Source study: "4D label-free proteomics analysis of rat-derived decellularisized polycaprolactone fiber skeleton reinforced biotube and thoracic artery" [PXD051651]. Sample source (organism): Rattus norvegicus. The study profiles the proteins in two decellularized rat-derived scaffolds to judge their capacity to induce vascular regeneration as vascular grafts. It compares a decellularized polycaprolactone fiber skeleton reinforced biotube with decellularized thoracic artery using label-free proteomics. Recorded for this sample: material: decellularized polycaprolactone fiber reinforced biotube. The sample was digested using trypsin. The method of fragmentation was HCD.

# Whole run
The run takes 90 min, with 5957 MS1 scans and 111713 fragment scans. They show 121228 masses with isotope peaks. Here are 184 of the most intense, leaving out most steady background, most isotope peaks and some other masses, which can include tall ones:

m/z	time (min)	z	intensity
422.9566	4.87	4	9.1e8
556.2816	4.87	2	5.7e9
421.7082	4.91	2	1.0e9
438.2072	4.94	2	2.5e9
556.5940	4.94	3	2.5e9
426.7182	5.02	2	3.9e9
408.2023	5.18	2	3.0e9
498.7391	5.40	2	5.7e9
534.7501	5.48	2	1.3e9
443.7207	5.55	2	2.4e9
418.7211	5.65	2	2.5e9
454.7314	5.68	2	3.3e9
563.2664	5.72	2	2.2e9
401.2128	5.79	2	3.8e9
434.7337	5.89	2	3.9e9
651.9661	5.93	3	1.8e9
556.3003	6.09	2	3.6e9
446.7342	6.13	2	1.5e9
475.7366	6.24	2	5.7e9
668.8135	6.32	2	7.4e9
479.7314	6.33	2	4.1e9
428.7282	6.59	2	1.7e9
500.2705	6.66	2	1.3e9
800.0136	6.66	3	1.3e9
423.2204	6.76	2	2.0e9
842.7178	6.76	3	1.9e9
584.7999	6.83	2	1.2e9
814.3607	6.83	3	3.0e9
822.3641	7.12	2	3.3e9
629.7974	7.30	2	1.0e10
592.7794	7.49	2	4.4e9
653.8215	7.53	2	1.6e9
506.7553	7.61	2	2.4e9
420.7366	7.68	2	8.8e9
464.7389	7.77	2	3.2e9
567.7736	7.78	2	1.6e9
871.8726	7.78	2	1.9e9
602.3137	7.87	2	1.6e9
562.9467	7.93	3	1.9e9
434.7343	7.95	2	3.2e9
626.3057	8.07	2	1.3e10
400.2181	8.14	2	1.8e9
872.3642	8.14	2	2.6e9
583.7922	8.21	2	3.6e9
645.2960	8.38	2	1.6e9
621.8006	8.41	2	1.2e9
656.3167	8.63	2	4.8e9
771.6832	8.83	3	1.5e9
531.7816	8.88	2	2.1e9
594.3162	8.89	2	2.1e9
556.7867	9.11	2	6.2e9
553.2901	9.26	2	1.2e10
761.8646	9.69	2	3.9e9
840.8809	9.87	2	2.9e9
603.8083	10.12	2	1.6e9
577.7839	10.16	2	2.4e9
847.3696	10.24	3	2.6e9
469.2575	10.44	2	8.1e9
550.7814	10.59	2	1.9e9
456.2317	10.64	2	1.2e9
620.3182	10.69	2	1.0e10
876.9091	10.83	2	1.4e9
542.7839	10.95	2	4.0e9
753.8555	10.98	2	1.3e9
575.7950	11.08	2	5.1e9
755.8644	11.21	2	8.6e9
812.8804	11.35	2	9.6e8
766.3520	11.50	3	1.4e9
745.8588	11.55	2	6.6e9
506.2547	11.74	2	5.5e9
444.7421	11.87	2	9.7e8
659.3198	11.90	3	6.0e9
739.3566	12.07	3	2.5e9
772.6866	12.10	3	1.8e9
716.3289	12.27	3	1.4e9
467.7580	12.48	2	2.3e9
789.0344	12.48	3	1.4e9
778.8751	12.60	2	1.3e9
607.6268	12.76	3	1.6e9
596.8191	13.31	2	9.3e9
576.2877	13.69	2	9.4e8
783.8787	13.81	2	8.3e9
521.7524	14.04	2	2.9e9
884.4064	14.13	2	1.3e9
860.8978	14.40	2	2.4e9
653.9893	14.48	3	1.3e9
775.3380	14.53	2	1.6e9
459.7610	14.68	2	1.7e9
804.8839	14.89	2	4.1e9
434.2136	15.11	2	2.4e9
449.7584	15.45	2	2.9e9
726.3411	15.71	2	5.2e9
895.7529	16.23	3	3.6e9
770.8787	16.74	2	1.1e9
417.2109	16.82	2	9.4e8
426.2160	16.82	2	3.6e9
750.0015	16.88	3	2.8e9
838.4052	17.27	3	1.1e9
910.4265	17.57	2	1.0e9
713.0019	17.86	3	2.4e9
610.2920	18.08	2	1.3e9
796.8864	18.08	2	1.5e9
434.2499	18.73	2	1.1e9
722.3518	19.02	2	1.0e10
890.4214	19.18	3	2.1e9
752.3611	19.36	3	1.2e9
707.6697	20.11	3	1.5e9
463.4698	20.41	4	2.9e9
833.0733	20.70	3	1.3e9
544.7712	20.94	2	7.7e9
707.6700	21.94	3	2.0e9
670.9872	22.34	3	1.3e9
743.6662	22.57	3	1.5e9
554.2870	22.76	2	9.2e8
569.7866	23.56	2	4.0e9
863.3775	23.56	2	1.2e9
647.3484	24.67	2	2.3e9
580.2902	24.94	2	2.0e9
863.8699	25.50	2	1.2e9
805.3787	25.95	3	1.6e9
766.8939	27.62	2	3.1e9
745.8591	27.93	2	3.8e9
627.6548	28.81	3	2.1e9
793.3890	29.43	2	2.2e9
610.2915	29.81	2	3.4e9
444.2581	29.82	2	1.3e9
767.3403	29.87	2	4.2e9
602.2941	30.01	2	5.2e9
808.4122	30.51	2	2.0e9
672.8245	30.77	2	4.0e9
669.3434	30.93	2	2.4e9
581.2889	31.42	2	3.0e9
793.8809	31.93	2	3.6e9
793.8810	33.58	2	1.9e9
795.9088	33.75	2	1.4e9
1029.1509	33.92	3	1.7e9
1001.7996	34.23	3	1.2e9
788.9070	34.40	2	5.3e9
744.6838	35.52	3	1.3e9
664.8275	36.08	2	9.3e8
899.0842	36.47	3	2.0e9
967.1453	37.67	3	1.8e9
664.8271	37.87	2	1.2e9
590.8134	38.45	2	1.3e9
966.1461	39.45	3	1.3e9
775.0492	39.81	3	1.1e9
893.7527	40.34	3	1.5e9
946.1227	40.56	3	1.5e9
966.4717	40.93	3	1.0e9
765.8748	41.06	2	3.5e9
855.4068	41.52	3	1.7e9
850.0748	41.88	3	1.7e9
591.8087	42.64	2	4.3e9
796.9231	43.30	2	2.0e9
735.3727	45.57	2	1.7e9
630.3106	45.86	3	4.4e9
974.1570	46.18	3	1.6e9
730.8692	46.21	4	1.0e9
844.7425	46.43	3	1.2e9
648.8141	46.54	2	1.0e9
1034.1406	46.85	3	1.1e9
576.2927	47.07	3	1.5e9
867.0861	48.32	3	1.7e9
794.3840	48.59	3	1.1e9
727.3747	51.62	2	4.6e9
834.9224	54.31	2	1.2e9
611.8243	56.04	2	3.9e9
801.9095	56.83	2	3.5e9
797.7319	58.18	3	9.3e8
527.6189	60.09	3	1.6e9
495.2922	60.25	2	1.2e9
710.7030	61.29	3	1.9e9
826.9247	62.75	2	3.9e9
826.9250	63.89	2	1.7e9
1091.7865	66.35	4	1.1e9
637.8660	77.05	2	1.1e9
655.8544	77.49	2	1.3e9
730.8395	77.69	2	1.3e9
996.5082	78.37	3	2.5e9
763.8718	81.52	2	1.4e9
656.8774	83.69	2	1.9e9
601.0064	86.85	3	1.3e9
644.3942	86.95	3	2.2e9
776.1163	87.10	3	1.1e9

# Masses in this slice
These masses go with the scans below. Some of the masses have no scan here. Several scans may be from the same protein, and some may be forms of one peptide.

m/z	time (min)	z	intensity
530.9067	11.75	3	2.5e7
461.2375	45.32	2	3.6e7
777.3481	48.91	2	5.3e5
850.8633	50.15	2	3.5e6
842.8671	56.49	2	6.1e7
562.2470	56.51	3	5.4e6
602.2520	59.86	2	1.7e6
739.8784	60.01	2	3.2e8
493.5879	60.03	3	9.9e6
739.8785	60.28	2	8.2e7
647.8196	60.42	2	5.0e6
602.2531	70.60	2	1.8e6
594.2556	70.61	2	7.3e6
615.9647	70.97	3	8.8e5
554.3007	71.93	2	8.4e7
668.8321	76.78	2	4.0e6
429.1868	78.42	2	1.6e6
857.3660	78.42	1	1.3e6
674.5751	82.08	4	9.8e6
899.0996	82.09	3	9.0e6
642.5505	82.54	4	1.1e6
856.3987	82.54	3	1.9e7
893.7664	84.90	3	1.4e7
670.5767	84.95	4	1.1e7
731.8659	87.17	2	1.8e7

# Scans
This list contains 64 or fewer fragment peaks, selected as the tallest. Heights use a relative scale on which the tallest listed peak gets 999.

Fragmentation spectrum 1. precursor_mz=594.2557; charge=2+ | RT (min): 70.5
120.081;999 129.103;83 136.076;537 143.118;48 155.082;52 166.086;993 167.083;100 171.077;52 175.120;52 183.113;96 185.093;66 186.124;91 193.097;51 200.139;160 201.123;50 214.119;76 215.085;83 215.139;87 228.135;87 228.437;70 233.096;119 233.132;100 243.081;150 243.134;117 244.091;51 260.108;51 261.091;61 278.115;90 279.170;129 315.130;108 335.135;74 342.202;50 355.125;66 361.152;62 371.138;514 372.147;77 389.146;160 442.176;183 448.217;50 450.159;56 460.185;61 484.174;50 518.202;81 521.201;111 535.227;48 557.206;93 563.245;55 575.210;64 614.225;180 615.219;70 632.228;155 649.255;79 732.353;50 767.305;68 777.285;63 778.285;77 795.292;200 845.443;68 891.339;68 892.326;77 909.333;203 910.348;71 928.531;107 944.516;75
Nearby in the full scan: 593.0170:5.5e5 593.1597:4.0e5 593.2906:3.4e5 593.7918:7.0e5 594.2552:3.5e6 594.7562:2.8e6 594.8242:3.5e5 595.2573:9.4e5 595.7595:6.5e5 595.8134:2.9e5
Likeliest peptide: EMQADGYNIF (very strong, 99%)
Interpreted peaks: y1+ = 166.086; y2+ = 279.170; b2+ = 261.091; b3+ = 389.146; b4+ = 460.185; b5+ = 575.210; b6+ = 632.228; b7+ = 795.292; b8+ = 909.333; b2-H2O+ = 243.081; b3-H2O+ = 371.138; b4-H2O+ = 442.176; b5-H2O+ = 557.206; b6-H2O+ = 614.225; b7-H2O+ = 777.285; b8-H2O+ = 891.339; b8-NH3+ = 892.326; a2+ = 233.096; a3+ = 361.152; internal NI-CO = 200.139; internal NI = 228.135; internal ADG = 244.091; internal QAD = 315.130; internal GYN = 335.135; internal QADG = 372.147; internal GYNI = 448.217; internal DGYN = 450.159; imm. F = 120.081; imm. Y = 136.076

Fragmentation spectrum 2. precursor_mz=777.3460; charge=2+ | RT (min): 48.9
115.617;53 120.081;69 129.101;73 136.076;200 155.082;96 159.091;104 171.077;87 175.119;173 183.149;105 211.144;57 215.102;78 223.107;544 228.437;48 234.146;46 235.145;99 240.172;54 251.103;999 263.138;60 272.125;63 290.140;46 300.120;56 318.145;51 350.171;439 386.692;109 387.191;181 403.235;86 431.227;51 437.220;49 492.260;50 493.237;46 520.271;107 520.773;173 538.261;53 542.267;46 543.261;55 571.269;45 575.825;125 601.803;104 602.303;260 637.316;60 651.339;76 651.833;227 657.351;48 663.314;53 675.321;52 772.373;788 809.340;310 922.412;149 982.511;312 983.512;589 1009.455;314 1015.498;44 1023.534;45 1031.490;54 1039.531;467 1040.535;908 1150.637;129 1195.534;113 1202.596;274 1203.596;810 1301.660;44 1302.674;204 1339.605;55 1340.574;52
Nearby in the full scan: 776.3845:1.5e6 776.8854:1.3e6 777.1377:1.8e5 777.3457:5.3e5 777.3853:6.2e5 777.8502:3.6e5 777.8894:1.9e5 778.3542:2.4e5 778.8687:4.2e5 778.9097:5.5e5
Likeliest peptide: VDGSWSIGDDNFNK (strong, 90%)
Interpreted peaks: y7+ = 809.340; y8+ = 922.412; y9+ = 1009.455; y10+ = 1195.534; b2+ = 215.102; b3+ = 272.125; y1-H2O+ = 129.101; imm. F = 120.081; imm. W = 159.091

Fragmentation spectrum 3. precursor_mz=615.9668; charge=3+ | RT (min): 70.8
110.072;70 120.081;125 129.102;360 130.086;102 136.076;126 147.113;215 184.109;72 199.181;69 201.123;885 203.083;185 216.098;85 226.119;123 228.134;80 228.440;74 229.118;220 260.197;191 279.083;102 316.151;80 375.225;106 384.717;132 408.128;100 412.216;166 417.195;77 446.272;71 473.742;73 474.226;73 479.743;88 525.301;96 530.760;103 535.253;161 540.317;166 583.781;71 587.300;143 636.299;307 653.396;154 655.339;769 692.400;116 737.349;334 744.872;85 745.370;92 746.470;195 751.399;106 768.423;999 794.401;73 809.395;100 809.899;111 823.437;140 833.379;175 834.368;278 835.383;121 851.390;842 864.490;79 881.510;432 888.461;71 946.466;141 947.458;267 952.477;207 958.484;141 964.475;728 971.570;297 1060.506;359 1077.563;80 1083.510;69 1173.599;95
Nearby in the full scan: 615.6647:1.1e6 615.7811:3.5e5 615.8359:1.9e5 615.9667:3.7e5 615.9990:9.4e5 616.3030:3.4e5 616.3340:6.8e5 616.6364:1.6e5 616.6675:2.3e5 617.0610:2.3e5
Likeliest peptide: DIAGFKMMEMFGLVEK (very strong, 99%)
Interpreted peaks: y1+ = 147.113; y3+ = 375.225; y6+ = 692.400; y7+ = 823.437; y7++ = 412.216; y8+ = 952.477; y9+ = 1083.510; y12++ = 745.370; y14++ = 809.395; b2+ = 229.118; y1-H2O+ = 129.102; y1-NH3+ = 130.086; a2+ = 201.123; imm. F = 120.081; y14++ iso1 = 809.899

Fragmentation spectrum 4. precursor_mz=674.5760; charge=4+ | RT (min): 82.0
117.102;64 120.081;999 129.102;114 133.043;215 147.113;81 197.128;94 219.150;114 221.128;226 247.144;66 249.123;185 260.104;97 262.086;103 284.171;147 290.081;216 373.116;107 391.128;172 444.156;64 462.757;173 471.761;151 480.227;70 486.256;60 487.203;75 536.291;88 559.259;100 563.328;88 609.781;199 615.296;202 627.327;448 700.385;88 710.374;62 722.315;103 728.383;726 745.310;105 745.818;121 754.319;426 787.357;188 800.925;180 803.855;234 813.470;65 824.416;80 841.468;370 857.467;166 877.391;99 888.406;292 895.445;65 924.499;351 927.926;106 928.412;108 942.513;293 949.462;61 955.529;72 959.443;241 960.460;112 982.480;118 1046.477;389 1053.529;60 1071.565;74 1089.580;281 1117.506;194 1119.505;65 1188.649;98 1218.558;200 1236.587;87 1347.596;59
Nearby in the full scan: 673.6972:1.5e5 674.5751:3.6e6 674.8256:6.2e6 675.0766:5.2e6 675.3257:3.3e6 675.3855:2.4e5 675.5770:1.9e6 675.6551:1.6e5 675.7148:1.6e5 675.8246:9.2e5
Likeliest peptide: KIEDELITFVC[Carbamidomethyl]ETASATC[Carbamidomethyl]PM[Oxidation]VHK (very strong, 99%)
Interpreted peaks: y1+ = 147.113; y2+ = 284.171; y5+ = 627.327; y6+ = 787.357; y7+ = 888.406; y8+ = 959.443; y8++ = 480.227; y9+ = 1046.477; y10+ = 1117.506; y10++ = 559.259; y11+ = 1218.558; y11++ = 609.781; y12+ = 1347.596; y13++ = 754.319; y14++ = 803.855; y15++ = 877.391; b4+ = 486.256; b5+ = 615.296; b6+ = 728.383; b7+ = 841.468; b8+ = 942.513; b8++ = 471.761; b9+ = 1089.580; b10+ = 1188.649; y1-H2O+ = 129.102; y5-CH4SO+ = 563.328; y9-CH4SO+ = 982.480; y13-H2O++ = 745.310; b6-H2O+ = 710.374; b8-H2O+ = 924.499; b8-H2O++ = 462.757; b9-H2O+ = 1071.565; b9-H2O++ = 536.291; b16-H2O++ = 895.445; a6+ = 700.385; a7+ = 813.470; internal FV-CO = 219.150; internal TF-CO = 221.128; internal FV = 247.144; internal TF = 249.123; internal VC[Carbamidomethyl] = 260.104; internal TC[Carbamidomethyl] = 262.086; internal C[Carbamidomethyl]E = 290.081; internal C[Carbamidomethyl]ET-H2O = 373.116; internal C[Carbamidomethyl]ET = 391.128; internal IEDE = 487.203; imm. F = 120.081; imm. C(cam) = 133.043; y13-H2O++ iso1 = 745.818

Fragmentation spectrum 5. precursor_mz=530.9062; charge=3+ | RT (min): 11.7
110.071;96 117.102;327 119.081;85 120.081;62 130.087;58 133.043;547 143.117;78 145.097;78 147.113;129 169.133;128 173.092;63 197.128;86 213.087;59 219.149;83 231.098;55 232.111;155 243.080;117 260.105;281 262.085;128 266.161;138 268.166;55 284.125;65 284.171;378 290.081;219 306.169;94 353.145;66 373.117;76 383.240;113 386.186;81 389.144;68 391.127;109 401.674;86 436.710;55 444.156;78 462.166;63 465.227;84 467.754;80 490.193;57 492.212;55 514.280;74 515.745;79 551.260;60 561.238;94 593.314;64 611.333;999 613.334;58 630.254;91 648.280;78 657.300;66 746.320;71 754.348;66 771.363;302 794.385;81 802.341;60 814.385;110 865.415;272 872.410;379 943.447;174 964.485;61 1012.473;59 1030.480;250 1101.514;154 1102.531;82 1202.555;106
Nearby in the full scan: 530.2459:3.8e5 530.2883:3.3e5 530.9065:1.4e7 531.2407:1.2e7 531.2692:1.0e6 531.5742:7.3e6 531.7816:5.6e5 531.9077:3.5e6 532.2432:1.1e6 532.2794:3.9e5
Likeliest peptide: VC[Carbamidomethyl]ETASATC[Carbamidomethyl]PMVHK (very strong, 99%)
Interpreted peaks: y1+ = 147.113; y2+ = 284.171; y3+ = 383.240; y4+ = 514.280; y5+ = 611.333; y5++ = 306.169; y6+ = 771.363; y6++ = 386.186; y7+ = 872.410; y7++ = 436.710; y8+ = 943.447; y9+ = 1030.480; y9++ = 515.745; y10+ = 1101.514; y10++ = 551.260; y11+ = 1202.555; y13++ = 746.320; b2+ = 260.105; b3+ = 389.144; b4+ = 490.193; b5+ = 561.238; y1-NH3+ = 130.087; y2-H2O+ = 266.161; y9-H2O+ = 1012.473; y12-H2O++ = 657.300; b6-H2O+ = 630.254; b8-H2O+ = 802.341; a2+ = 232.111; internal TA-CO = 145.097; internal TA = 173.092; internal ET-H2O = 213.087; internal ET = 231.098; internal TC[Carbamidomethyl] = 262.085; internal C[Carbamidomethyl]E = 290.081; internal C[Carbamidomethyl]ET-H2O = 373.117; internal C[Carbamidomethyl]ET = 391.127; internal C[Carbamidomethyl]ETA = 462.166; internal PMVH = 465.227; imm. H = 110.071; imm. C(cam) = 133.043

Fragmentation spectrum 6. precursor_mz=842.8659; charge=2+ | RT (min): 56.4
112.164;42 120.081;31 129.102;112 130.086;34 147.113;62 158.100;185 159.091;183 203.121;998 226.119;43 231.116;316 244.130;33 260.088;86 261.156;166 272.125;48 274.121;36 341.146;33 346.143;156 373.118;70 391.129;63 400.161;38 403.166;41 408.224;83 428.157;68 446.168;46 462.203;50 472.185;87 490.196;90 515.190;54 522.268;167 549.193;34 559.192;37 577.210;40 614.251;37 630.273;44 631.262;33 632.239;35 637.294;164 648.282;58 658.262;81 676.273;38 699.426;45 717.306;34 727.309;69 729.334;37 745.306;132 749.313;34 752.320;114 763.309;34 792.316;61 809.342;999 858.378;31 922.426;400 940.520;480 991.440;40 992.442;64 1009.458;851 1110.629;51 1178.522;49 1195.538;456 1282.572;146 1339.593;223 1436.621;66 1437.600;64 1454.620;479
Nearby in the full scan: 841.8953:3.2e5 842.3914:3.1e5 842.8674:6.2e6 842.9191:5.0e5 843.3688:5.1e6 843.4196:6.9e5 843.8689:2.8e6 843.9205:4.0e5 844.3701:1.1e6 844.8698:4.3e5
Against scan 2, this peptide measures about 131.04 Da heavier. Recurring here: that scan's y7+, y8+, y9+ and y10+. Shifted by that mass: that scan's b2+ to 346.143 (b3+ here), b3+ to 403.166 (b4+ here).
Likeliest peptide: MVDGSWSIGDDNFNK (very strong, 99%)
Interpreted peaks: y1+ = 147.113; y2+ = 261.156; y3+ = 408.224; y4+ = 522.268; y5+ = 637.294; y6+ = 752.320; y7+ = 809.342; y8+ = 922.426; y9+ = 1009.458; y10+ = 1195.538; y11+ = 1282.572; y12+ = 1339.593; y13+ = 1454.620; b2+ = 231.116; b3+ = 346.143; b4+ = 403.166; b5+ = 490.196; b6+ = 676.273; b7+ = 763.309; y1-H2O+ = 129.102; y1-NH3+ = 130.086; y2-NH3+ = 244.130; y7-NH3+ = 792.316; y9-H2O+ = 991.440; y10-NH3+ = 1178.522; y13-NH3+ = 1437.600; b5-H2O+ = 472.185; b6-H2O+ = 658.262; b8-H2O+ = 858.378; a2+ = 203.121; a5+ = 462.203; a6+ = 648.282; internal DGS = 260.088; internal VDG = 272.125; internal SW = 274.121; internal DGSW = 446.168; imm. F = 120.081; imm. W = 159.091

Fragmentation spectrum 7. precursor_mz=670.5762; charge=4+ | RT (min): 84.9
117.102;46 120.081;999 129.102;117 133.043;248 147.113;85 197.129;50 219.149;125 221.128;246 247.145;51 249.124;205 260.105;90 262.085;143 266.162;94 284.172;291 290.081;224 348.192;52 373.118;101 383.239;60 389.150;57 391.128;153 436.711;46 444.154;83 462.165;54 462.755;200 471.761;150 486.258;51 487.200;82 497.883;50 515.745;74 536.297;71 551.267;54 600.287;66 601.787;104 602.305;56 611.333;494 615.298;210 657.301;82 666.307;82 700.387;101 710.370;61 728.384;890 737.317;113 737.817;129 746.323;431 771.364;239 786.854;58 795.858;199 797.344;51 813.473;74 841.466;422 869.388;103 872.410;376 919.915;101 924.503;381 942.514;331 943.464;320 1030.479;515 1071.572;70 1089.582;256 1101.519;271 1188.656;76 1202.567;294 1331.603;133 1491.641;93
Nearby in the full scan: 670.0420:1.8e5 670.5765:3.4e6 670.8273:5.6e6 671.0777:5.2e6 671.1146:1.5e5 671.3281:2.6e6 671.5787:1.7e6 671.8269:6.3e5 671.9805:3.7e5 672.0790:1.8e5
Against scan 4, the neutral mass is about 16.00 Da lighter. Shared peaks include scan 4's b6+, b7+, b8+, b8++, b9+, b10+, y1+ and y2+. Shifted by that mass: that scan's y5+ to 611.333, y6+ to 771.364, y7+ to 872.410, y9+ to 1030.479, y10+ to 1101.519.
Likeliest peptide: KIEDELITFVC[Carbamidomethyl]ETASATC[Carbamidomethyl]PMVHK (very strong, 99%)
Interpreted peaks: y1+ = 147.113; y2+ = 284.172; y3+ = 383.239; y5+ = 611.333; y6+ = 771.364; y7+ = 872.410; y7++ = 436.711; y9+ = 1030.479; y9++ = 515.745; y10+ = 1101.519; y10++ = 551.267; y11+ = 1202.567; y11++ = 601.787; y12+ = 1331.603; y12++ = 666.307; y13+ = 1491.641; y13++ = 746.323; y13+++ = 497.883; y14++ = 795.858; y15++ = 869.388; y16++ = 919.915; b4+ = 486.258; b5+ = 615.298; b6+ = 728.384; b7+ = 841.466; b8+ = 942.514; b8++ = 471.761; b9+ = 1089.582; b10+ = 1188.656; y1-H2O+ = 129.102; y2-H2O+ = 266.162; y12-H2O++ = 657.301; y13-H2O++ = 737.317; y13-NH3++ = 737.817; y14-H2O++ = 786.854; b6-H2O+ = 710.370; b8-H2O+ = 924.503; b8-H2O++ = 462.755; b9-H2O+ = 1071.572; a6+ = 700.387; a7+ = 813.473; internal FV-CO = 219.149; internal TF-CO = 221.128; internal FV = 247.145; internal TF = 249.124; internal VC[Carbamidomethyl] = 260.105; internal TC[Carbamidomethyl] = 262.085; internal C[Carbamidomethyl]E = 290.081; internal TFV = 348.192; internal C[Carbamidomethyl]ET-H2O = 373.118; internal VC[Carbamidomethyl]E = 389.150; internal C[Carbamidomethyl]ET = 391.128; internal C[Carbamidomethyl]ETA = 462.165; internal IEDE = 487.200; imm. F = 120.081; imm. C(cam) = 133.043

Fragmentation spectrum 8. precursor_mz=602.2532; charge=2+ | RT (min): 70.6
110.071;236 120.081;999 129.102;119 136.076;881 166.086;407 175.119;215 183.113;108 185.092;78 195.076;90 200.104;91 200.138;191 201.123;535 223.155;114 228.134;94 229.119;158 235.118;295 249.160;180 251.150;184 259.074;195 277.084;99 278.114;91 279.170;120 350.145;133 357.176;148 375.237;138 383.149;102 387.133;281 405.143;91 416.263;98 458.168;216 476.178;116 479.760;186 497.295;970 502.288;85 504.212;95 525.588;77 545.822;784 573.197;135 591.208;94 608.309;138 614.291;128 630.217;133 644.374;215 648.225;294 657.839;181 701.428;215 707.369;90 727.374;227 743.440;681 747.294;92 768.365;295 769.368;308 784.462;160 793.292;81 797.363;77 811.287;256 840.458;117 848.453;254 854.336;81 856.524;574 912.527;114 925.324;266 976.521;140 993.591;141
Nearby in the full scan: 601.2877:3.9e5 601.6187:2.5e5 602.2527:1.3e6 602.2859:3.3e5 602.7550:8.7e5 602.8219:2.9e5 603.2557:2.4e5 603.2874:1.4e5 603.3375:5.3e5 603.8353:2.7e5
Compared with scan 1, this peptide measures about 15.99 Da heavier. The peaks in common include scan 1's y1+ and y2+. Moved by the same mass: scan 1's b2+ to 277.084, b3+ to 405.143, b4+ to 476.178, b5+ to 591.208, b6+ to 648.225.
Likeliest peptide: EM[Oxidation]QADGYNIF (very strong, 99%)
Interpreted peaks: y1+ = 166.086; y2+ = 279.170; b2+ = 277.084; b3+ = 405.143; b4+ = 476.178; b5+ = 591.208; b6+ = 648.225; b7+ = 811.287; b8+ = 925.324; b2-H2O+ = 259.074; b3-H2O+ = 387.133; b4-H2O+ = 458.168; b5-H2O+ = 573.197; b6-H2O+ = 630.217; b7-CH4SO+ = 747.294; b7-H2O+ = 793.292; imm. F = 120.081; imm. Y = 136.076

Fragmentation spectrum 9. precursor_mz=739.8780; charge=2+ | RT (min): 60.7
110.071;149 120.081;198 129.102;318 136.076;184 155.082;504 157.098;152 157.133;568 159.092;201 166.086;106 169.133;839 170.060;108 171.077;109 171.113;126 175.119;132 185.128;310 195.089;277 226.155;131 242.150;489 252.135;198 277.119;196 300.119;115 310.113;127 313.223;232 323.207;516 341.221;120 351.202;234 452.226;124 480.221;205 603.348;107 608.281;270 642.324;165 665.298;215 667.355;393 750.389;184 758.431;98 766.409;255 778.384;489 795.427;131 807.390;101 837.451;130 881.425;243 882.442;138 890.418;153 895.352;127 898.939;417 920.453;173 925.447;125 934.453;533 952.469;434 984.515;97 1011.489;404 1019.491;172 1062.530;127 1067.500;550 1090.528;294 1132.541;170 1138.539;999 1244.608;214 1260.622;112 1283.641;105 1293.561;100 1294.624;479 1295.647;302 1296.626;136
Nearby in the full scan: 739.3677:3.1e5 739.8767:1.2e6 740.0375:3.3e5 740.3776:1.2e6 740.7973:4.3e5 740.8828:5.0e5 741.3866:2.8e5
Likeliest peptide: AIGVADADYSELVR (very strong, 99%)
Interpreted peaks: y1+ = 175.119; y5+ = 603.348; y6+ = 766.409; y8+ = 952.469; y9+ = 1067.500; y10+ = 1138.539; y12+ = 1294.624; b2+ = 185.128; b3+ = 242.150; b4+ = 341.221; y8-H2O+ = 934.453; b4-H2O+ = 323.207; a2+ = 157.133; a4+ = 313.223; imm. Y = 136.076

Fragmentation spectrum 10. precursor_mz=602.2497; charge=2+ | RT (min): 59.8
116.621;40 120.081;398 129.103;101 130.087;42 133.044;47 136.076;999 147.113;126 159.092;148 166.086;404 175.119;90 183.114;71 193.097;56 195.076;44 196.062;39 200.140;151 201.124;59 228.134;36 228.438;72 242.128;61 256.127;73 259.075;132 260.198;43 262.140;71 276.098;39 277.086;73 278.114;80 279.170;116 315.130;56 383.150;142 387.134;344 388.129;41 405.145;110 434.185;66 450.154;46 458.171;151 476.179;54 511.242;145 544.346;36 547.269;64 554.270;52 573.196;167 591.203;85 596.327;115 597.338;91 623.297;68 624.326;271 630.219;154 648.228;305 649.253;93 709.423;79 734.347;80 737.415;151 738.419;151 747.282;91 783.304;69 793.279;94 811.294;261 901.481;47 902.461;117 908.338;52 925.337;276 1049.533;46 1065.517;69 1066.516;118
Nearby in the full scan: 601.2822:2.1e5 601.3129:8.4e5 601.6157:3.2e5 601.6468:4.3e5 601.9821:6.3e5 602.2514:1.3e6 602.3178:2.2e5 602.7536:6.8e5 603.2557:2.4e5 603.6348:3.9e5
The same precursor as scan 8, but 11 min earlier. Recurring here: that scan's b3+, b4+, b5+, b6+, b7+, b8+, y1+ and y2+.
Likeliest peptide: EM[Oxidation]QADGYNIF (very strong, 99%)
Interpreted peaks: y1+ = 166.086; y2+ = 279.170; b2+ = 277.086; b3+ = 405.145; b4+ = 476.179; b5+ = 591.203; b6+ = 648.228; b7+ = 811.294; b8+ = 925.337; b2-H2O+ = 259.075; b3-H2O+ = 387.134; b4-H2O+ = 458.171; b5-H2O+ = 573.196; b6-H2O+ = 630.219; b7-H2O+ = 793.279; internal NI-CO = 200.140; internal NI = 228.134; internal YN = 278.114; internal QAD = 315.130; imm. F = 120.081; imm. Y = 136.076

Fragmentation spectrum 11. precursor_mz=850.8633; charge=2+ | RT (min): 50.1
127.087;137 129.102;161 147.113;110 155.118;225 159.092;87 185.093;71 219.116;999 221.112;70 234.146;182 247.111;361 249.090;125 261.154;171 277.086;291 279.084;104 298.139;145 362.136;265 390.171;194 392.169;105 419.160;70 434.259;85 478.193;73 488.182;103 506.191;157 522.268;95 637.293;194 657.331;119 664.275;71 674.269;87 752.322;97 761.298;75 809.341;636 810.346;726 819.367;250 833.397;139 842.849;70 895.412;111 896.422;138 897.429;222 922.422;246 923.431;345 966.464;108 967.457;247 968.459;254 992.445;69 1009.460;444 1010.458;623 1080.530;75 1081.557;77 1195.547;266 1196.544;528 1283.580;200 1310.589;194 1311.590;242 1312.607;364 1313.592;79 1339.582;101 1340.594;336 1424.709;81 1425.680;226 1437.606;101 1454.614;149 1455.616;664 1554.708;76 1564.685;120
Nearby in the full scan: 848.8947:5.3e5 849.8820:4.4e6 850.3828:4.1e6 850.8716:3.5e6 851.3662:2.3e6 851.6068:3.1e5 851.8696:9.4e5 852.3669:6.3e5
Compared with scan 6, the neutral mass is about 15.99 Da heavier. Recurring here: scan 6's y5+, y6+, y7+, y8+, y9+, y10+, y12+ and y13+. Moved by the same mass: scan 6's b2+ to 247.111, b3+ to 362.136, b4+ to 419.160, b5+ to 506.191.
Likeliest peptide: M[Oxidation]VDGSWSIGDDNFNK (very strong, 99%)
Interpreted peaks: y1+ = 147.113; y2+ = 261.154; y4+ = 522.268; y5+ = 637.293; y6+ = 752.322; y7+ = 809.341; y8+ = 922.422; y9+ = 1009.460; y10+ = 1195.547; y12+ = 1339.582; y13+ = 1454.614; b2+ = 247.111; b3+ = 362.136; b4+ = 419.160; b5+ = 506.191; y1-H2O+ = 129.102; y9-NH3+ = 992.445; y13-NH3+ = 1437.606; b3-CH4SO+ = 298.139; b5-H2O+ = 488.182; b6-H2O+ = 674.269; b7-H2O+ = 761.298; a2+ = 219.116; a5+ = 478.193; imm. W = 159.092

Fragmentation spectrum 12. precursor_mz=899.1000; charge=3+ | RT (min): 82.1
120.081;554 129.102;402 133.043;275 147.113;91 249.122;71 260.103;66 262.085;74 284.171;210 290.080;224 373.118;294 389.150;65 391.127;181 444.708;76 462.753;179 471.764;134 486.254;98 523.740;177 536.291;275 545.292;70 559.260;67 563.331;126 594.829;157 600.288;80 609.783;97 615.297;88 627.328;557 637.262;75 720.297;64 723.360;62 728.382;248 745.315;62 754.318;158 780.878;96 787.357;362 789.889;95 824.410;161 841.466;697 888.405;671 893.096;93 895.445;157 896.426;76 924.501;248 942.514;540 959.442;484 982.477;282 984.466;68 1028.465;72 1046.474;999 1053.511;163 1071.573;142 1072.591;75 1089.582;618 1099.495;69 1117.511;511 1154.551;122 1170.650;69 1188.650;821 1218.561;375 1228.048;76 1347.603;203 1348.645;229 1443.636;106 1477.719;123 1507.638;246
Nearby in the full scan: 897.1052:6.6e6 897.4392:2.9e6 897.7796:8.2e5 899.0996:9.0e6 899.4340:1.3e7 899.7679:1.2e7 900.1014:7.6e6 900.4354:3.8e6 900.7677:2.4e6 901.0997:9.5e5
The same neutral mass as scan 4, in a different charge state and at about the same time. Recurring here: that scan's y8+, y9+, y10+, y10++, y11+, y11++, y12+ and y13++.
Likeliest peptide: KIEDELITFVC[Carbamidomethyl]ETASATC[Carbamidomethyl]PM[Oxidation]VHK (very strong, 99%)
Interpreted peaks: y1+ = 147.113; y2+ = 284.171; y5+ = 627.328; y6+ = 787.357; y7+ = 888.405; y7++ = 444.708; y8+ = 959.442; y9+ = 1046.474; y9++ = 523.740; y10+ = 1117.511; y10++ = 559.260; y11+ = 1218.561; y11++ = 609.783; y12+ = 1347.603; y13+ = 1507.638; y13++ = 754.318; b4+ = 486.254; b5+ = 615.297; b6+ = 728.382; b7+ = 841.466; b8+ = 942.514; b8++ = 471.764; b9+ = 1089.582; b9++ = 545.292; b10+ = 1188.650; b10++ = 594.829; b12+ = 1477.719; b13++ = 789.889; y1-H2O+ = 129.102; y5-CH4SO+ = 563.331; y6-CH4SO+ = 723.360; y7-CH4SO+ = 824.410; y9-CH4SO+ = 982.477; y9-H2O+ = 1028.465; y10-CH4SO+ = 1053.511; y10-H2O+ = 1099.495; y13-CH4SO+ = 1443.636; y13-H2O++ = 745.315; b8-H2O+ = 924.501; b8-H2O++ = 462.753; b9-H2O+ = 1071.573; b9-H2O++ = 536.291; b13-H2O++ = 780.878; b16-H2O++ = 895.445; precursor-H2O+++ = 893.096; internal TF = 249.122; internal TC[Carbamidomethyl] = 262.085; internal C[Carbamidomethyl]E = 290.080; internal C[Carbamidomethyl]ET-H2O = 373.118; internal VC[Carbamidomethyl]E = 389.150; internal C[Carbamidomethyl]ET = 391.127; imm. F = 120.081; imm. C(cam) = 133.043

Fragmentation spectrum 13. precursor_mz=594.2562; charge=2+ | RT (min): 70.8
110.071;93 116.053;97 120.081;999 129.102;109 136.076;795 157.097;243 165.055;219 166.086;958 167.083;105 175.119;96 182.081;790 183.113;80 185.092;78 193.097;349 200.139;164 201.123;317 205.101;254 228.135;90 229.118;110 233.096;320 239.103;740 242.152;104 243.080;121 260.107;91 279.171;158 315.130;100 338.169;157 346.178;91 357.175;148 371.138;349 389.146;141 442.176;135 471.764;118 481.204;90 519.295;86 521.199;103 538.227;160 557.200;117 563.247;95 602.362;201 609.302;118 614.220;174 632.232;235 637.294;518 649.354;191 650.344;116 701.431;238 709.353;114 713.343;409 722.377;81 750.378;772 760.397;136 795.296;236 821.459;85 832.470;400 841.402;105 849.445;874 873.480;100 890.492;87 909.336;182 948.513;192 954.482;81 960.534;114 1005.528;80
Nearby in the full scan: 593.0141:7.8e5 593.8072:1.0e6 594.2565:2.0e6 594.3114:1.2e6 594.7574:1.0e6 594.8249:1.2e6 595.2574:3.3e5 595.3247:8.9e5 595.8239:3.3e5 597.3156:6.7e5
Same precursor as scan 1 and at about the same time. Shared peaks include that scan's b3+, b6+, b7+, b8+, y1+ and y2+.
Likeliest peptide: EMQADGYNIF (very strong, 99%)
Interpreted peaks: y1+ = 166.086; y2+ = 279.171; b3+ = 389.146; b6+ = 632.232; b7+ = 795.296; b8+ = 909.336; b2-H2O+ = 243.080; b3-H2O+ = 371.138; b4-H2O+ = 442.176; b5-H2O+ = 557.200; b6-H2O+ = 614.220; a2+ = 233.096; internal QAD = 315.130; imm. F = 120.081; imm. Y = 136.076

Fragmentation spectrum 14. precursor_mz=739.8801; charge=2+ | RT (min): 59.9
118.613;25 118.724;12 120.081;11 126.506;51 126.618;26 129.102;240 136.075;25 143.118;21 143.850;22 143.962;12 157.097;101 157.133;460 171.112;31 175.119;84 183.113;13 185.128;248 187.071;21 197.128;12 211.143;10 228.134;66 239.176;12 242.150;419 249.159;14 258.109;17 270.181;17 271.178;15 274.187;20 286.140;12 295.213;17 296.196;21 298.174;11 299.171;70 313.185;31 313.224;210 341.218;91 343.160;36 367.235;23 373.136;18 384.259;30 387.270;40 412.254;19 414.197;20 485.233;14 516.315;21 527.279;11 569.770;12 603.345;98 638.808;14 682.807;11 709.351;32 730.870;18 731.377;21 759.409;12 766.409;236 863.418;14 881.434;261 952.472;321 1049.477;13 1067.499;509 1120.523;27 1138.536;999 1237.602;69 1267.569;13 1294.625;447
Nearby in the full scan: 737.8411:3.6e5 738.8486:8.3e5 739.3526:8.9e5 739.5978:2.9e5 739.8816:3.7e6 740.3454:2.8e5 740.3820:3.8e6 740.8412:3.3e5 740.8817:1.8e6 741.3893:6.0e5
Same precursor as scan 9. The peaks in common include that scan's b4+, y1+, y5+, y6+, y8+, y9+, y10+ and y12+.
Likeliest peptide: AIGVADADYSELVR (very strong, 99%)
Interpreted peaks: y1+ = 175.119; y2+ = 274.187; y3+ = 387.270; y4+ = 516.315; y5+ = 603.345; y6+ = 766.409; y7+ = 881.434; y8+ = 952.472; y9+ = 1067.499; y10+ = 1138.536; y10++ = 569.770; y11+ = 1237.602; y12+ = 1294.625; b2+ = 185.128; b3+ = 242.150; b4+ = 341.218; b5+ = 412.254; b6+ = 527.279; y7-H2O+ = 863.418; y10-H2O+ = 1120.523; y12-H2O++ = 638.808; a2+ = 157.133; a4+ = 313.224; a5+ = 384.259; precursor-H2O++ = 730.870; internal GV-CO = 129.102; internal IG-CO = 143.118; internal GV = 157.097; internal IG = 171.112; internal AD = 187.071; internal GVA = 228.134; internal ADA = 258.109; internal IGV = 270.181; internal VAD = 286.140; internal GVAD = 343.160; internal ADAD = 373.136; imm. Y = 136.075; precursor-H2O++ iso1 = 731.377

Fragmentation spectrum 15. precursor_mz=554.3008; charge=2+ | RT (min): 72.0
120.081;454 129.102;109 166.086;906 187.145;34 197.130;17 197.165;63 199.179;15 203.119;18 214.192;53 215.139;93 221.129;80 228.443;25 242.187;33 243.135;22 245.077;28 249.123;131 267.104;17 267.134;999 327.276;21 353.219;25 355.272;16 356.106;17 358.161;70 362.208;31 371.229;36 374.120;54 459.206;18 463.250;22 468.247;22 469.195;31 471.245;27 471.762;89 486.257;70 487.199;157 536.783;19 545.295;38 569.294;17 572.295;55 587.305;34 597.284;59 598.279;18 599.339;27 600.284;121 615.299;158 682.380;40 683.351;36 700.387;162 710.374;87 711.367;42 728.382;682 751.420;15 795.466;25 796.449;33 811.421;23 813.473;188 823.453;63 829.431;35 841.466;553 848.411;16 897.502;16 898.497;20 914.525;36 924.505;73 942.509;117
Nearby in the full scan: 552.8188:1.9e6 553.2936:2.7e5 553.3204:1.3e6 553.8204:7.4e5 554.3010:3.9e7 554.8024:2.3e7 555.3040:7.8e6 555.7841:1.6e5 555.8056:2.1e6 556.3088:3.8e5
Against scan 7, this peptide measures about 1571.69 Da lighter. Recurring here: that scan's b4+, b5+, b6+, b7+, b8+ and b8++.
Likeliest peptide: KIEDELITF (very strong, 99%)
Interpreted peaks: y1+ = 166.086; y2+ = 267.134; b2+ = 242.187; b3+ = 371.229; b4+ = 486.257; b5+ = 615.299; b6+ = 728.382; b7+ = 841.466; b8+ = 942.509; b8++ = 471.762; y2-H2O+ = 249.123; y3-H2O+ = 362.208; y7-H2O+ = 848.411; b3-H2O+ = 353.219; b4-H2O+ = 468.247; b5-H2O+ = 597.284; b6-H2O+ = 710.374; b7-H2O+ = 823.453; b8-H2O+ = 924.505; b8-NH3++ = 463.250; a2+ = 214.192; a5+ = 587.305; a6+ = 700.387; a7+ = 813.473; a8+ = 914.525; precursor-H2O++ = 545.295; internal IT-CO = 187.145; internal IT-H2O = 197.130; internal IT = 215.139; internal IE = 243.135; internal ED = 245.077; internal EDE-H2O = 356.106; internal IED = 358.161; internal EDE = 374.120; internal DELI = 471.245; imm. F = 120.081

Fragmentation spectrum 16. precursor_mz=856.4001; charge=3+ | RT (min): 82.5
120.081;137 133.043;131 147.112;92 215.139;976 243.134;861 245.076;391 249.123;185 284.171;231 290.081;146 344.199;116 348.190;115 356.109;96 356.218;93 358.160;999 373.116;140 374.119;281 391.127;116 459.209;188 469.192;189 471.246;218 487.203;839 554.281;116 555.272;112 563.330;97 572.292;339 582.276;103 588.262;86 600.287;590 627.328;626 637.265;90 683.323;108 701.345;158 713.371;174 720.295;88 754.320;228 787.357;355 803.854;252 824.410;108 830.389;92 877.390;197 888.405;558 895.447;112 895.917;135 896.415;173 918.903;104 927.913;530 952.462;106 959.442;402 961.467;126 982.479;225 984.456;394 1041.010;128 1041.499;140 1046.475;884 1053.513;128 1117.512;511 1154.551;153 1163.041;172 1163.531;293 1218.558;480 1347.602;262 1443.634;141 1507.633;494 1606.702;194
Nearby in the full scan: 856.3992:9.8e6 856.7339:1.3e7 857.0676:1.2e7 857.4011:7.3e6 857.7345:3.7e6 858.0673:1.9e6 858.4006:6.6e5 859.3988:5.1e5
Compared with scan 4, this peptide measures about 128.10 Da lighter. Shared peaks include that scan's y8+, y9+, y10+, y11+, y12+, y13++, y14++ and y15++. Moved by the same mass: scan 4's b4+ to 358.160 (b3+ here), b5+ to 487.203 (b4+ here), b6+ to 600.287 (b5+ here), b7+ to 713.371 (b6+ here).
Likeliest peptide: IEDELITFVC[Carbamidomethyl]ETASATC[Carbamidomethyl]PM[Oxidation]VHK (very strong, 99%)
Interpreted peaks: y1+ = 147.112; y2+ = 284.171; y5+ = 627.328; y6+ = 787.357; y7+ = 888.405; y8+ = 959.442; y9+ = 1046.475; y10+ = 1117.512; y11+ = 1218.558; y12+ = 1347.602; y13+ = 1507.633; y13++ = 754.320; y14+ = 1606.702; y14++ = 803.854; y15++ = 877.390; y16++ = 927.913; y17++ = 984.456; y20++ = 1163.041; b2+ = 243.134; b3+ = 358.160; b4+ = 487.203; b5+ = 600.287; b6+ = 713.371; y5-CH4SO+ = 563.330; y7-CH4SO+ = 824.410; y8-CH4SO+ = 895.447; y9-CH4SO+ = 982.479; y10-CH4SO+ = 1053.513; y13-CH4SO+ = 1443.634; y16-CH4SO++ = 895.917; y16-H2O++ = 918.903; b4-H2O+ = 469.192; b5-H2O+ = 582.276; a2+ = 215.139; a4+ = 459.209; a5+ = 572.292; internal ED = 245.076; internal TF = 249.123; internal C[Carbamidomethyl]E = 290.081; internal TFV = 348.190; internal EDE-H2O = 356.109; internal ELI = 356.218; internal C[Carbamidomethyl]ET-H2O = 373.116; internal EDE = 374.119; internal C[Carbamidomethyl]ET = 391.127; internal DELI = 471.246; imm. F = 120.081; imm. C(cam) = 133.043; y16-CH4SO++ iso1 = 896.415

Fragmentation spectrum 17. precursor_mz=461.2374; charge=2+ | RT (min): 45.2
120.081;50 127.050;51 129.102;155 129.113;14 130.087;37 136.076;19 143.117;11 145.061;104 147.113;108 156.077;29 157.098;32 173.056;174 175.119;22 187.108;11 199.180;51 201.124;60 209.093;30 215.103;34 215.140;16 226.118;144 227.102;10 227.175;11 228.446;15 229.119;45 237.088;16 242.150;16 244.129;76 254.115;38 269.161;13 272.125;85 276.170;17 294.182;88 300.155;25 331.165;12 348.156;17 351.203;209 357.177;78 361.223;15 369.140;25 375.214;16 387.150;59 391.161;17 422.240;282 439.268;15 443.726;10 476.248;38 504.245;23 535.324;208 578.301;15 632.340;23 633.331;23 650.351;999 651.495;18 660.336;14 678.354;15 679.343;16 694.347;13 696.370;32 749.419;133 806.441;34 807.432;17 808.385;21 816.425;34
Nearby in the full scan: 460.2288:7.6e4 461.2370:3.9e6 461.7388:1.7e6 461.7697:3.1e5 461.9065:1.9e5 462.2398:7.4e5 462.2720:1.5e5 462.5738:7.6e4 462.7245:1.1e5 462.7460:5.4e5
Likeliest peptide: DGVDIAGFK (very strong, 99%)
Interpreted peaks: y1+ = 147.113; y2+ = 294.182; y3+ = 351.203; y4+ = 422.240; y5+ = 535.324; y6+ = 650.351; y7+ = 749.419; y7++ = 375.214; y8+ = 806.441; b2+ = 173.056; b3+ = 272.125; b4+ = 387.150; y1-H2O+ = 129.102; y1-NH3+ = 130.087; y2-H2O+ = 276.170; y6-H2O+ = 632.340; b3-H2O+ = 254.115; b4-H2O+ = 369.140; a2+ = 145.061; a3+ = 244.129; internal GV = 157.098; internal VD-CO = 187.108; internal DI-CO = 201.124; internal VD = 215.103; internal DI = 229.119; internal IAG = 242.150; internal DIA = 300.155; internal DIAG = 357.177; imm. F = 120.081

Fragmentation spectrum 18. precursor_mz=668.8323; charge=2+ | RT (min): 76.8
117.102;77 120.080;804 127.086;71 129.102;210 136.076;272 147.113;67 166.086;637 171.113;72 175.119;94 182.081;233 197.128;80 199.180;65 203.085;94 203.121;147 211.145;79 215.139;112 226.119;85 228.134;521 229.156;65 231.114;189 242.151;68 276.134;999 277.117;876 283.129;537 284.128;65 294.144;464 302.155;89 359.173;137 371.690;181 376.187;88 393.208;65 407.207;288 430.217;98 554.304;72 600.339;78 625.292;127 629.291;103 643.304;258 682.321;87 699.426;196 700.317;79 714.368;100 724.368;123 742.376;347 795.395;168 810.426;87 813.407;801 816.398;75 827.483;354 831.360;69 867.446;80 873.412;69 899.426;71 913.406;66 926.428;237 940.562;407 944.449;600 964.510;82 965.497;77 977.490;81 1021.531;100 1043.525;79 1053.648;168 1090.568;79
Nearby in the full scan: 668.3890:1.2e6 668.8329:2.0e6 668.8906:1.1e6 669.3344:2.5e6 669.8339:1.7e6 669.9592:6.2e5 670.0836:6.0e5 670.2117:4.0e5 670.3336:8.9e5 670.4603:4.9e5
Likeliest peptide: IGADGTQVAMVQF (very strong, 99%)
Interpreted peaks: y1+ = 166.086; y2+ = 294.144; y3+ = 393.208; b2+ = 171.113; b3+ = 242.151; b7+ = 643.304; b8+ = 742.376; b9+ = 813.407; b10+ = 944.449; b11+ = 1043.525; y2-H2O+ = 276.134; y2-NH3+ = 277.117; y3-NH3+ = 376.187; b7-H2O+ = 625.292; b8-H2O+ = 724.368; b9-H2O+ = 795.395; b10-H2O+ = 926.428; internal AM = 203.085; internal MV-CO = 203.121; internal QV = 228.134; internal MV = 231.114; internal VAM = 302.155; internal MVQ = 359.173; imm. F = 120.080

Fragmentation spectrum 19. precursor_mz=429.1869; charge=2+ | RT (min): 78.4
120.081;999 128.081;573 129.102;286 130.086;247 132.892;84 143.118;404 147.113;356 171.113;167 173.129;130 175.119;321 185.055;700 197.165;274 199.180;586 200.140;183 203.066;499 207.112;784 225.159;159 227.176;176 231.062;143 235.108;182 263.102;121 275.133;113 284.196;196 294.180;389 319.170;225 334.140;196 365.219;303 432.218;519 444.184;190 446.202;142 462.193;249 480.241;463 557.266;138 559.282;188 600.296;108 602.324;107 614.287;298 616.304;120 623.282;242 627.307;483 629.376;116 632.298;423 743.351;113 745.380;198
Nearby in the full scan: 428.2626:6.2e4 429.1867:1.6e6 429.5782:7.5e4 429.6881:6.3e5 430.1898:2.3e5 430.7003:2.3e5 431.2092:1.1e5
Likeliest peptide: DDFDAFK (very strong, 99%)
Interpreted peaks: y1+ = 147.113; y2+ = 294.180; y3+ = 365.219; y4+ = 480.241; y5+ = 627.307; b2+ = 231.062; y1-H2O+ = 129.102; y1-NH3+ = 130.086; a2+ = 203.066; internal FDA = 334.140; imm. F = 120.081

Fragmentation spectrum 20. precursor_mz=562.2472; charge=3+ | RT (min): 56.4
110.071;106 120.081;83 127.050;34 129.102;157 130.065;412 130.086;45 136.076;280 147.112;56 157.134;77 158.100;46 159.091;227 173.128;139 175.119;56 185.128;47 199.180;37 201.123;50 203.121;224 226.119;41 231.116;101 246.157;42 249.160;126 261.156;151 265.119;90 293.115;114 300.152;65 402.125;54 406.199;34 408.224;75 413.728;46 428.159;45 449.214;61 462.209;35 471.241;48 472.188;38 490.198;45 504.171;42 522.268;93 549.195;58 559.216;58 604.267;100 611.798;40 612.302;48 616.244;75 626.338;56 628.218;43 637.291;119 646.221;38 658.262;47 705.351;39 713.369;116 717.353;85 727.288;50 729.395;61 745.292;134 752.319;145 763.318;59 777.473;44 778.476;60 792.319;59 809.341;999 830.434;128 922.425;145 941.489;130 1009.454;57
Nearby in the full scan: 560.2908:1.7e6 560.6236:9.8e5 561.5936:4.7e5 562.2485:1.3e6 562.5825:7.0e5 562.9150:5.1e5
Same neutral mass as scan 6, at another charge and at about the same time. Recurring here: scan 6's y2+, y3+, y4+, y5+, y6+, y7+, y8+ and y9+.
Likeliest peptide: MVDGSWSIGDDNFNK (very strong, 99%)
Interpreted peaks: y1+ = 147.112; y2+ = 261.156; y3+ = 408.224; y4+ = 522.268; y5+ = 637.291; y6+ = 752.319; y7+ = 809.341; y8+ = 922.425; y9+ = 1009.454; b2+ = 231.116; b5+ = 490.198; y1-H2O+ = 129.102; y1-NH3+ = 130.086; y7-NH3+ = 792.319; b5-H2O+ = 472.188; b6-H2O+ = 658.262; b7-H2O+ = 745.292; a2+ = 203.121; internal SI-CO = 173.128; internal SI = 201.123; internal GDDN = 402.125; imm. F = 120.081; imm. W = 159.091

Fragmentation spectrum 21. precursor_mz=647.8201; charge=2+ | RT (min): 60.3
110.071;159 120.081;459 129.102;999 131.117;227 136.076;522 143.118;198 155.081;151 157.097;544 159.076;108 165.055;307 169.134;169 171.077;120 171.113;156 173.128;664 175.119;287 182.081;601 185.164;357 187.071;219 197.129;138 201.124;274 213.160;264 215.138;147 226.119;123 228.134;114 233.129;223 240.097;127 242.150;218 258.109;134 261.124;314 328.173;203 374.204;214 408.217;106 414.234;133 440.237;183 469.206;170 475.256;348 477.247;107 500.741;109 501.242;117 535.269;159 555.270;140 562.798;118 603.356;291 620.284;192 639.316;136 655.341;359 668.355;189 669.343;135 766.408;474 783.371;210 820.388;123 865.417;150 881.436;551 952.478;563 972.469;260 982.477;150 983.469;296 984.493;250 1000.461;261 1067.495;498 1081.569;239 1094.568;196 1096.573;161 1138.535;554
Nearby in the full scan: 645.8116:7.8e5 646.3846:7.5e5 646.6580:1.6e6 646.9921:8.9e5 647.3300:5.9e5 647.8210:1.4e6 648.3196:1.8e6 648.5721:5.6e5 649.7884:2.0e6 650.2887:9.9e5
Relative to scan 9, this peptide measures about 184.12 Da lighter. The peaks in common include that scan's y1+, y6+, y8+, y9+ and y10+.
Likeliest peptide: GVADADYSELVR (very strong, 99%)
Interpreted peaks: y1+ = 175.119; y6+ = 766.408; y7+ = 881.436; y8+ = 952.478; y9+ = 1067.495; y10+ = 1138.535; b2+ = 157.097; b3+ = 228.134; a2+ = 129.102; internal ADA = 258.109; imm. Y = 136.076

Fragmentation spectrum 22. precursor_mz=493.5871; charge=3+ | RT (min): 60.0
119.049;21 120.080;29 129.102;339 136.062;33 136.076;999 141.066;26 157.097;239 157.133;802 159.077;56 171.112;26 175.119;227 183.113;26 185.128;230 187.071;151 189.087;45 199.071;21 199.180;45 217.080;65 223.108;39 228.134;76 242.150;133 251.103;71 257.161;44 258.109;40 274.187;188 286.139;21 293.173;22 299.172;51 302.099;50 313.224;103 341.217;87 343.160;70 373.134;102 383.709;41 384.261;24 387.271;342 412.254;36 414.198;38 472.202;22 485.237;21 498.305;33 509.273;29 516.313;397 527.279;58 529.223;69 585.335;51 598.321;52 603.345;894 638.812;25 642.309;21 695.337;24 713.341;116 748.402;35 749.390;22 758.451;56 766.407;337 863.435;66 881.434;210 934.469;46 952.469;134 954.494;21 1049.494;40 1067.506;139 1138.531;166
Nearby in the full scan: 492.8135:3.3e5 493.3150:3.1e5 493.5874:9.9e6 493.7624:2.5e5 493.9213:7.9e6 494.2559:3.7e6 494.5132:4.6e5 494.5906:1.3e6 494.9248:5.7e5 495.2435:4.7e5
The same neutral mass as scan 9, in a different charge state. Recurring here: scan 9's b3+, b4+, y1+, y5+, y6+, y8+, y9+ and y10+.
Likeliest peptide: AIGVADADYSELVR (very strong, 99%)
Interpreted peaks: y1+ = 175.119; y2+ = 274.187; y3+ = 387.271; y4+ = 516.313; y5+ = 603.345; y6+ = 766.407; y6++ = 383.709; y7+ = 881.434; y8+ = 952.469; y9+ = 1067.506; y10+ = 1138.531; b2+ = 185.128; b3+ = 242.150; b4+ = 341.217; b5+ = 412.254; b6+ = 527.279; b7+ = 598.321; b8+ = 713.341; y2-NH3+ = 257.161; y4-H2O+ = 498.305; y5-H2O+ = 585.335; y5-H2O++ = 293.173; y6-H2O+ = 748.402; y8-H2O+ = 934.469; y9-H2O+ = 1049.494; y12-H2O++ = 638.812; b6-H2O+ = 509.273; b8-H2O+ = 695.337; a2+ = 157.133; a4+ = 313.224; a5+ = 384.261; internal GV-CO = 129.102; internal GV = 157.097; internal AD-CO = 159.077; internal IG = 171.112; internal AD = 187.071; internal SE-CO = 189.087; internal SE-H2O = 199.071; internal SE = 217.080; internal YS-CO = 223.108; internal GVA = 228.134; internal YS = 251.103; internal ADA = 258.109; internal VAD = 286.139; internal DAD = 302.099; internal GVAD = 343.160; internal ADAD = 373.134; imm. Y = 136.076

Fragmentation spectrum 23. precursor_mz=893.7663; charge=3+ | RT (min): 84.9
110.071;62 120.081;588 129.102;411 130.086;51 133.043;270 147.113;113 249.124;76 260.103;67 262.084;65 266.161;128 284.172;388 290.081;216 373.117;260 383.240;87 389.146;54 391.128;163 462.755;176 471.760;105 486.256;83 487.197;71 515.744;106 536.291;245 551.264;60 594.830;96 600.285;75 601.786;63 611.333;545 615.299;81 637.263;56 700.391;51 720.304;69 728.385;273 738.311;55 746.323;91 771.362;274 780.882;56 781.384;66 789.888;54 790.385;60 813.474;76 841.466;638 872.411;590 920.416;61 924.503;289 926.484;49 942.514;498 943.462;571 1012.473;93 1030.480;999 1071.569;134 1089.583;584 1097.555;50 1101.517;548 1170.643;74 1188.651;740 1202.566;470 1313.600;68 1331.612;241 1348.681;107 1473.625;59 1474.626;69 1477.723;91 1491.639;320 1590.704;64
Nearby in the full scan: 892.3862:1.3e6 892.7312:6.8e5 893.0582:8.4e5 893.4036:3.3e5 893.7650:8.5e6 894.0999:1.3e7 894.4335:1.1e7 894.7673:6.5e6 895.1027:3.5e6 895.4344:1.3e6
The same neutral mass as scan 7, in a different charge state and at about the same time. The peaks in common include scan 7's y9++, y10+, y10++, y11+, y11++, y12+, y13+ and y13++.
Likeliest peptide: KIEDELITFVC[Carbamidomethyl]ETASATC[Carbamidomethyl]PMVHK (very strong, 99%)
Interpreted peaks: y1+ = 147.113; y2+ = 284.172; y3+ = 383.240; y5+ = 611.333; y6+ = 771.362; y7+ = 872.411; y9+ = 1030.480; y9++ = 515.744; y10+ = 1101.517; y10++ = 551.264; y11+ = 1202.566; y11++ = 601.786; y12+ = 1331.612; y13+ = 1491.639; y13++ = 746.323; y14+ = 1590.704; b4+ = 486.256; b5+ = 615.299; b6+ = 728.385; b7+ = 841.466; b8+ = 942.514; b8++ = 471.760; b9+ = 1089.583; b10+ = 1188.651; b10++ = 594.830; b11+ = 1348.681; b12+ = 1477.723; b13++ = 789.888; y1-H2O+ = 129.102; y1-NH3+ = 130.086; y2-H2O+ = 266.161; y9-H2O+ = 1012.473; y12-H2O+ = 1313.600; y13-H2O+ = 1473.625; b8-H2O+ = 924.503; b8-H2O++ = 462.755; b9-H2O+ = 1071.569; b9-H2O++ = 536.291; b10-H2O+ = 1170.643; b13-H2O++ = 780.882; b13-NH3++ = 781.384; a6+ = 700.391; a7+ = 813.474; internal TF = 249.124; internal TC[Carbamidomethyl] = 262.084; internal C[Carbamidomethyl]E = 290.081; internal C[Carbamidomethyl]ET-H2O = 373.117; internal VC[Carbamidomethyl]E = 389.146; internal C[Carbamidomethyl]ET = 391.128; imm. H = 110.071; imm. F = 120.081; imm. C(cam) = 133.043; b13++ iso1 = 790.385; y13-H2O+ iso1 = 1474.626

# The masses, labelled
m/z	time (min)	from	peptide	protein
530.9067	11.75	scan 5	VC[Carbamidomethyl]ETASATC[Carbamidomethyl]PMVHK	Col14a1
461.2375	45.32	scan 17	DGVDIAGFK	Col14a1
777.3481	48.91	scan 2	VDGSWSIGDDNFNK	Col14a1
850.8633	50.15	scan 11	M[Oxidation]VDGSWSIGDDNFNK	Col14a1
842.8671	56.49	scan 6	MVDGSWSIGDDNFNK	Col14a1
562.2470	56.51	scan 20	MVDGSWSIGDDNFNK	Col14a1
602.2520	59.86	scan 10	EM[Oxidation]QADGYNIF	Col14a1
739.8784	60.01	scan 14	AIGVADADYSELVR	Col14a1
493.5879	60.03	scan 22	AIGVADADYSELVR	Col14a1
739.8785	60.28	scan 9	AIGVADADYSELVR	Col14a1
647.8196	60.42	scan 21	GVADADYSELVR	Col14a1
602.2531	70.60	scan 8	EM[Oxidation]QADGYNIF	Col14a1
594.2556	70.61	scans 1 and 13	EMQADGYNIF	Col14a1
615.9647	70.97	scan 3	DIAGFKMMEMFGLVEK	Col14a1
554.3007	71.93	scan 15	KIEDELITF	Col14a1
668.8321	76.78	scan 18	IGADGTQVAMVQF	Col14a1
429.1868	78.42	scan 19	DDFDAFK	Col14a1
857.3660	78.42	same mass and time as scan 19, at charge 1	DDFDAFK	Col14a1
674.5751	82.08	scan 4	KIEDELITFVC[Carbamidomethyl]ETASATC[Carbamidomethyl]PM[Oxidation]VHK	Col14a1
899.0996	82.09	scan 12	KIEDELITFVC[Carbamidomethyl]ETASATC[Carbamidomethyl]PM[Oxidation]VHK	Col14a1
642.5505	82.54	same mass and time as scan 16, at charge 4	IEDELITFVC[Carbamidomethyl]ETASATC[Carbamidomethyl]PM[Oxidation]VHK	Col14a1
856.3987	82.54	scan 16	IEDELITFVC[Carbamidomethyl]ETASATC[Carbamidomethyl]PM[Oxidation]VHK	Col14a1
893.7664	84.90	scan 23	KIEDELITFVC[Carbamidomethyl]ETASATC[Carbamidomethyl]PMVHK	Col14a1
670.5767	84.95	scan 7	KIEDELITFVC[Carbamidomethyl]ETASATC[Carbamidomethyl]PMVHK	Col14a1
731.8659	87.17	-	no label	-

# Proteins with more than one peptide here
- Scans 1, 2, 3, 4, 5, 6, 7, 8, 9, 10, 11, 12, 13, 14, 15, 16, 17, 18, 19, 20, 21, 22 and 23: 13 peptides of Collagen alpha-1(XIV) chain (Col14a1, A6HRH1). These scans cover residues 1034-1048, 1063-1075, 1154-1177 and 1191-1239 of its 1794 residues.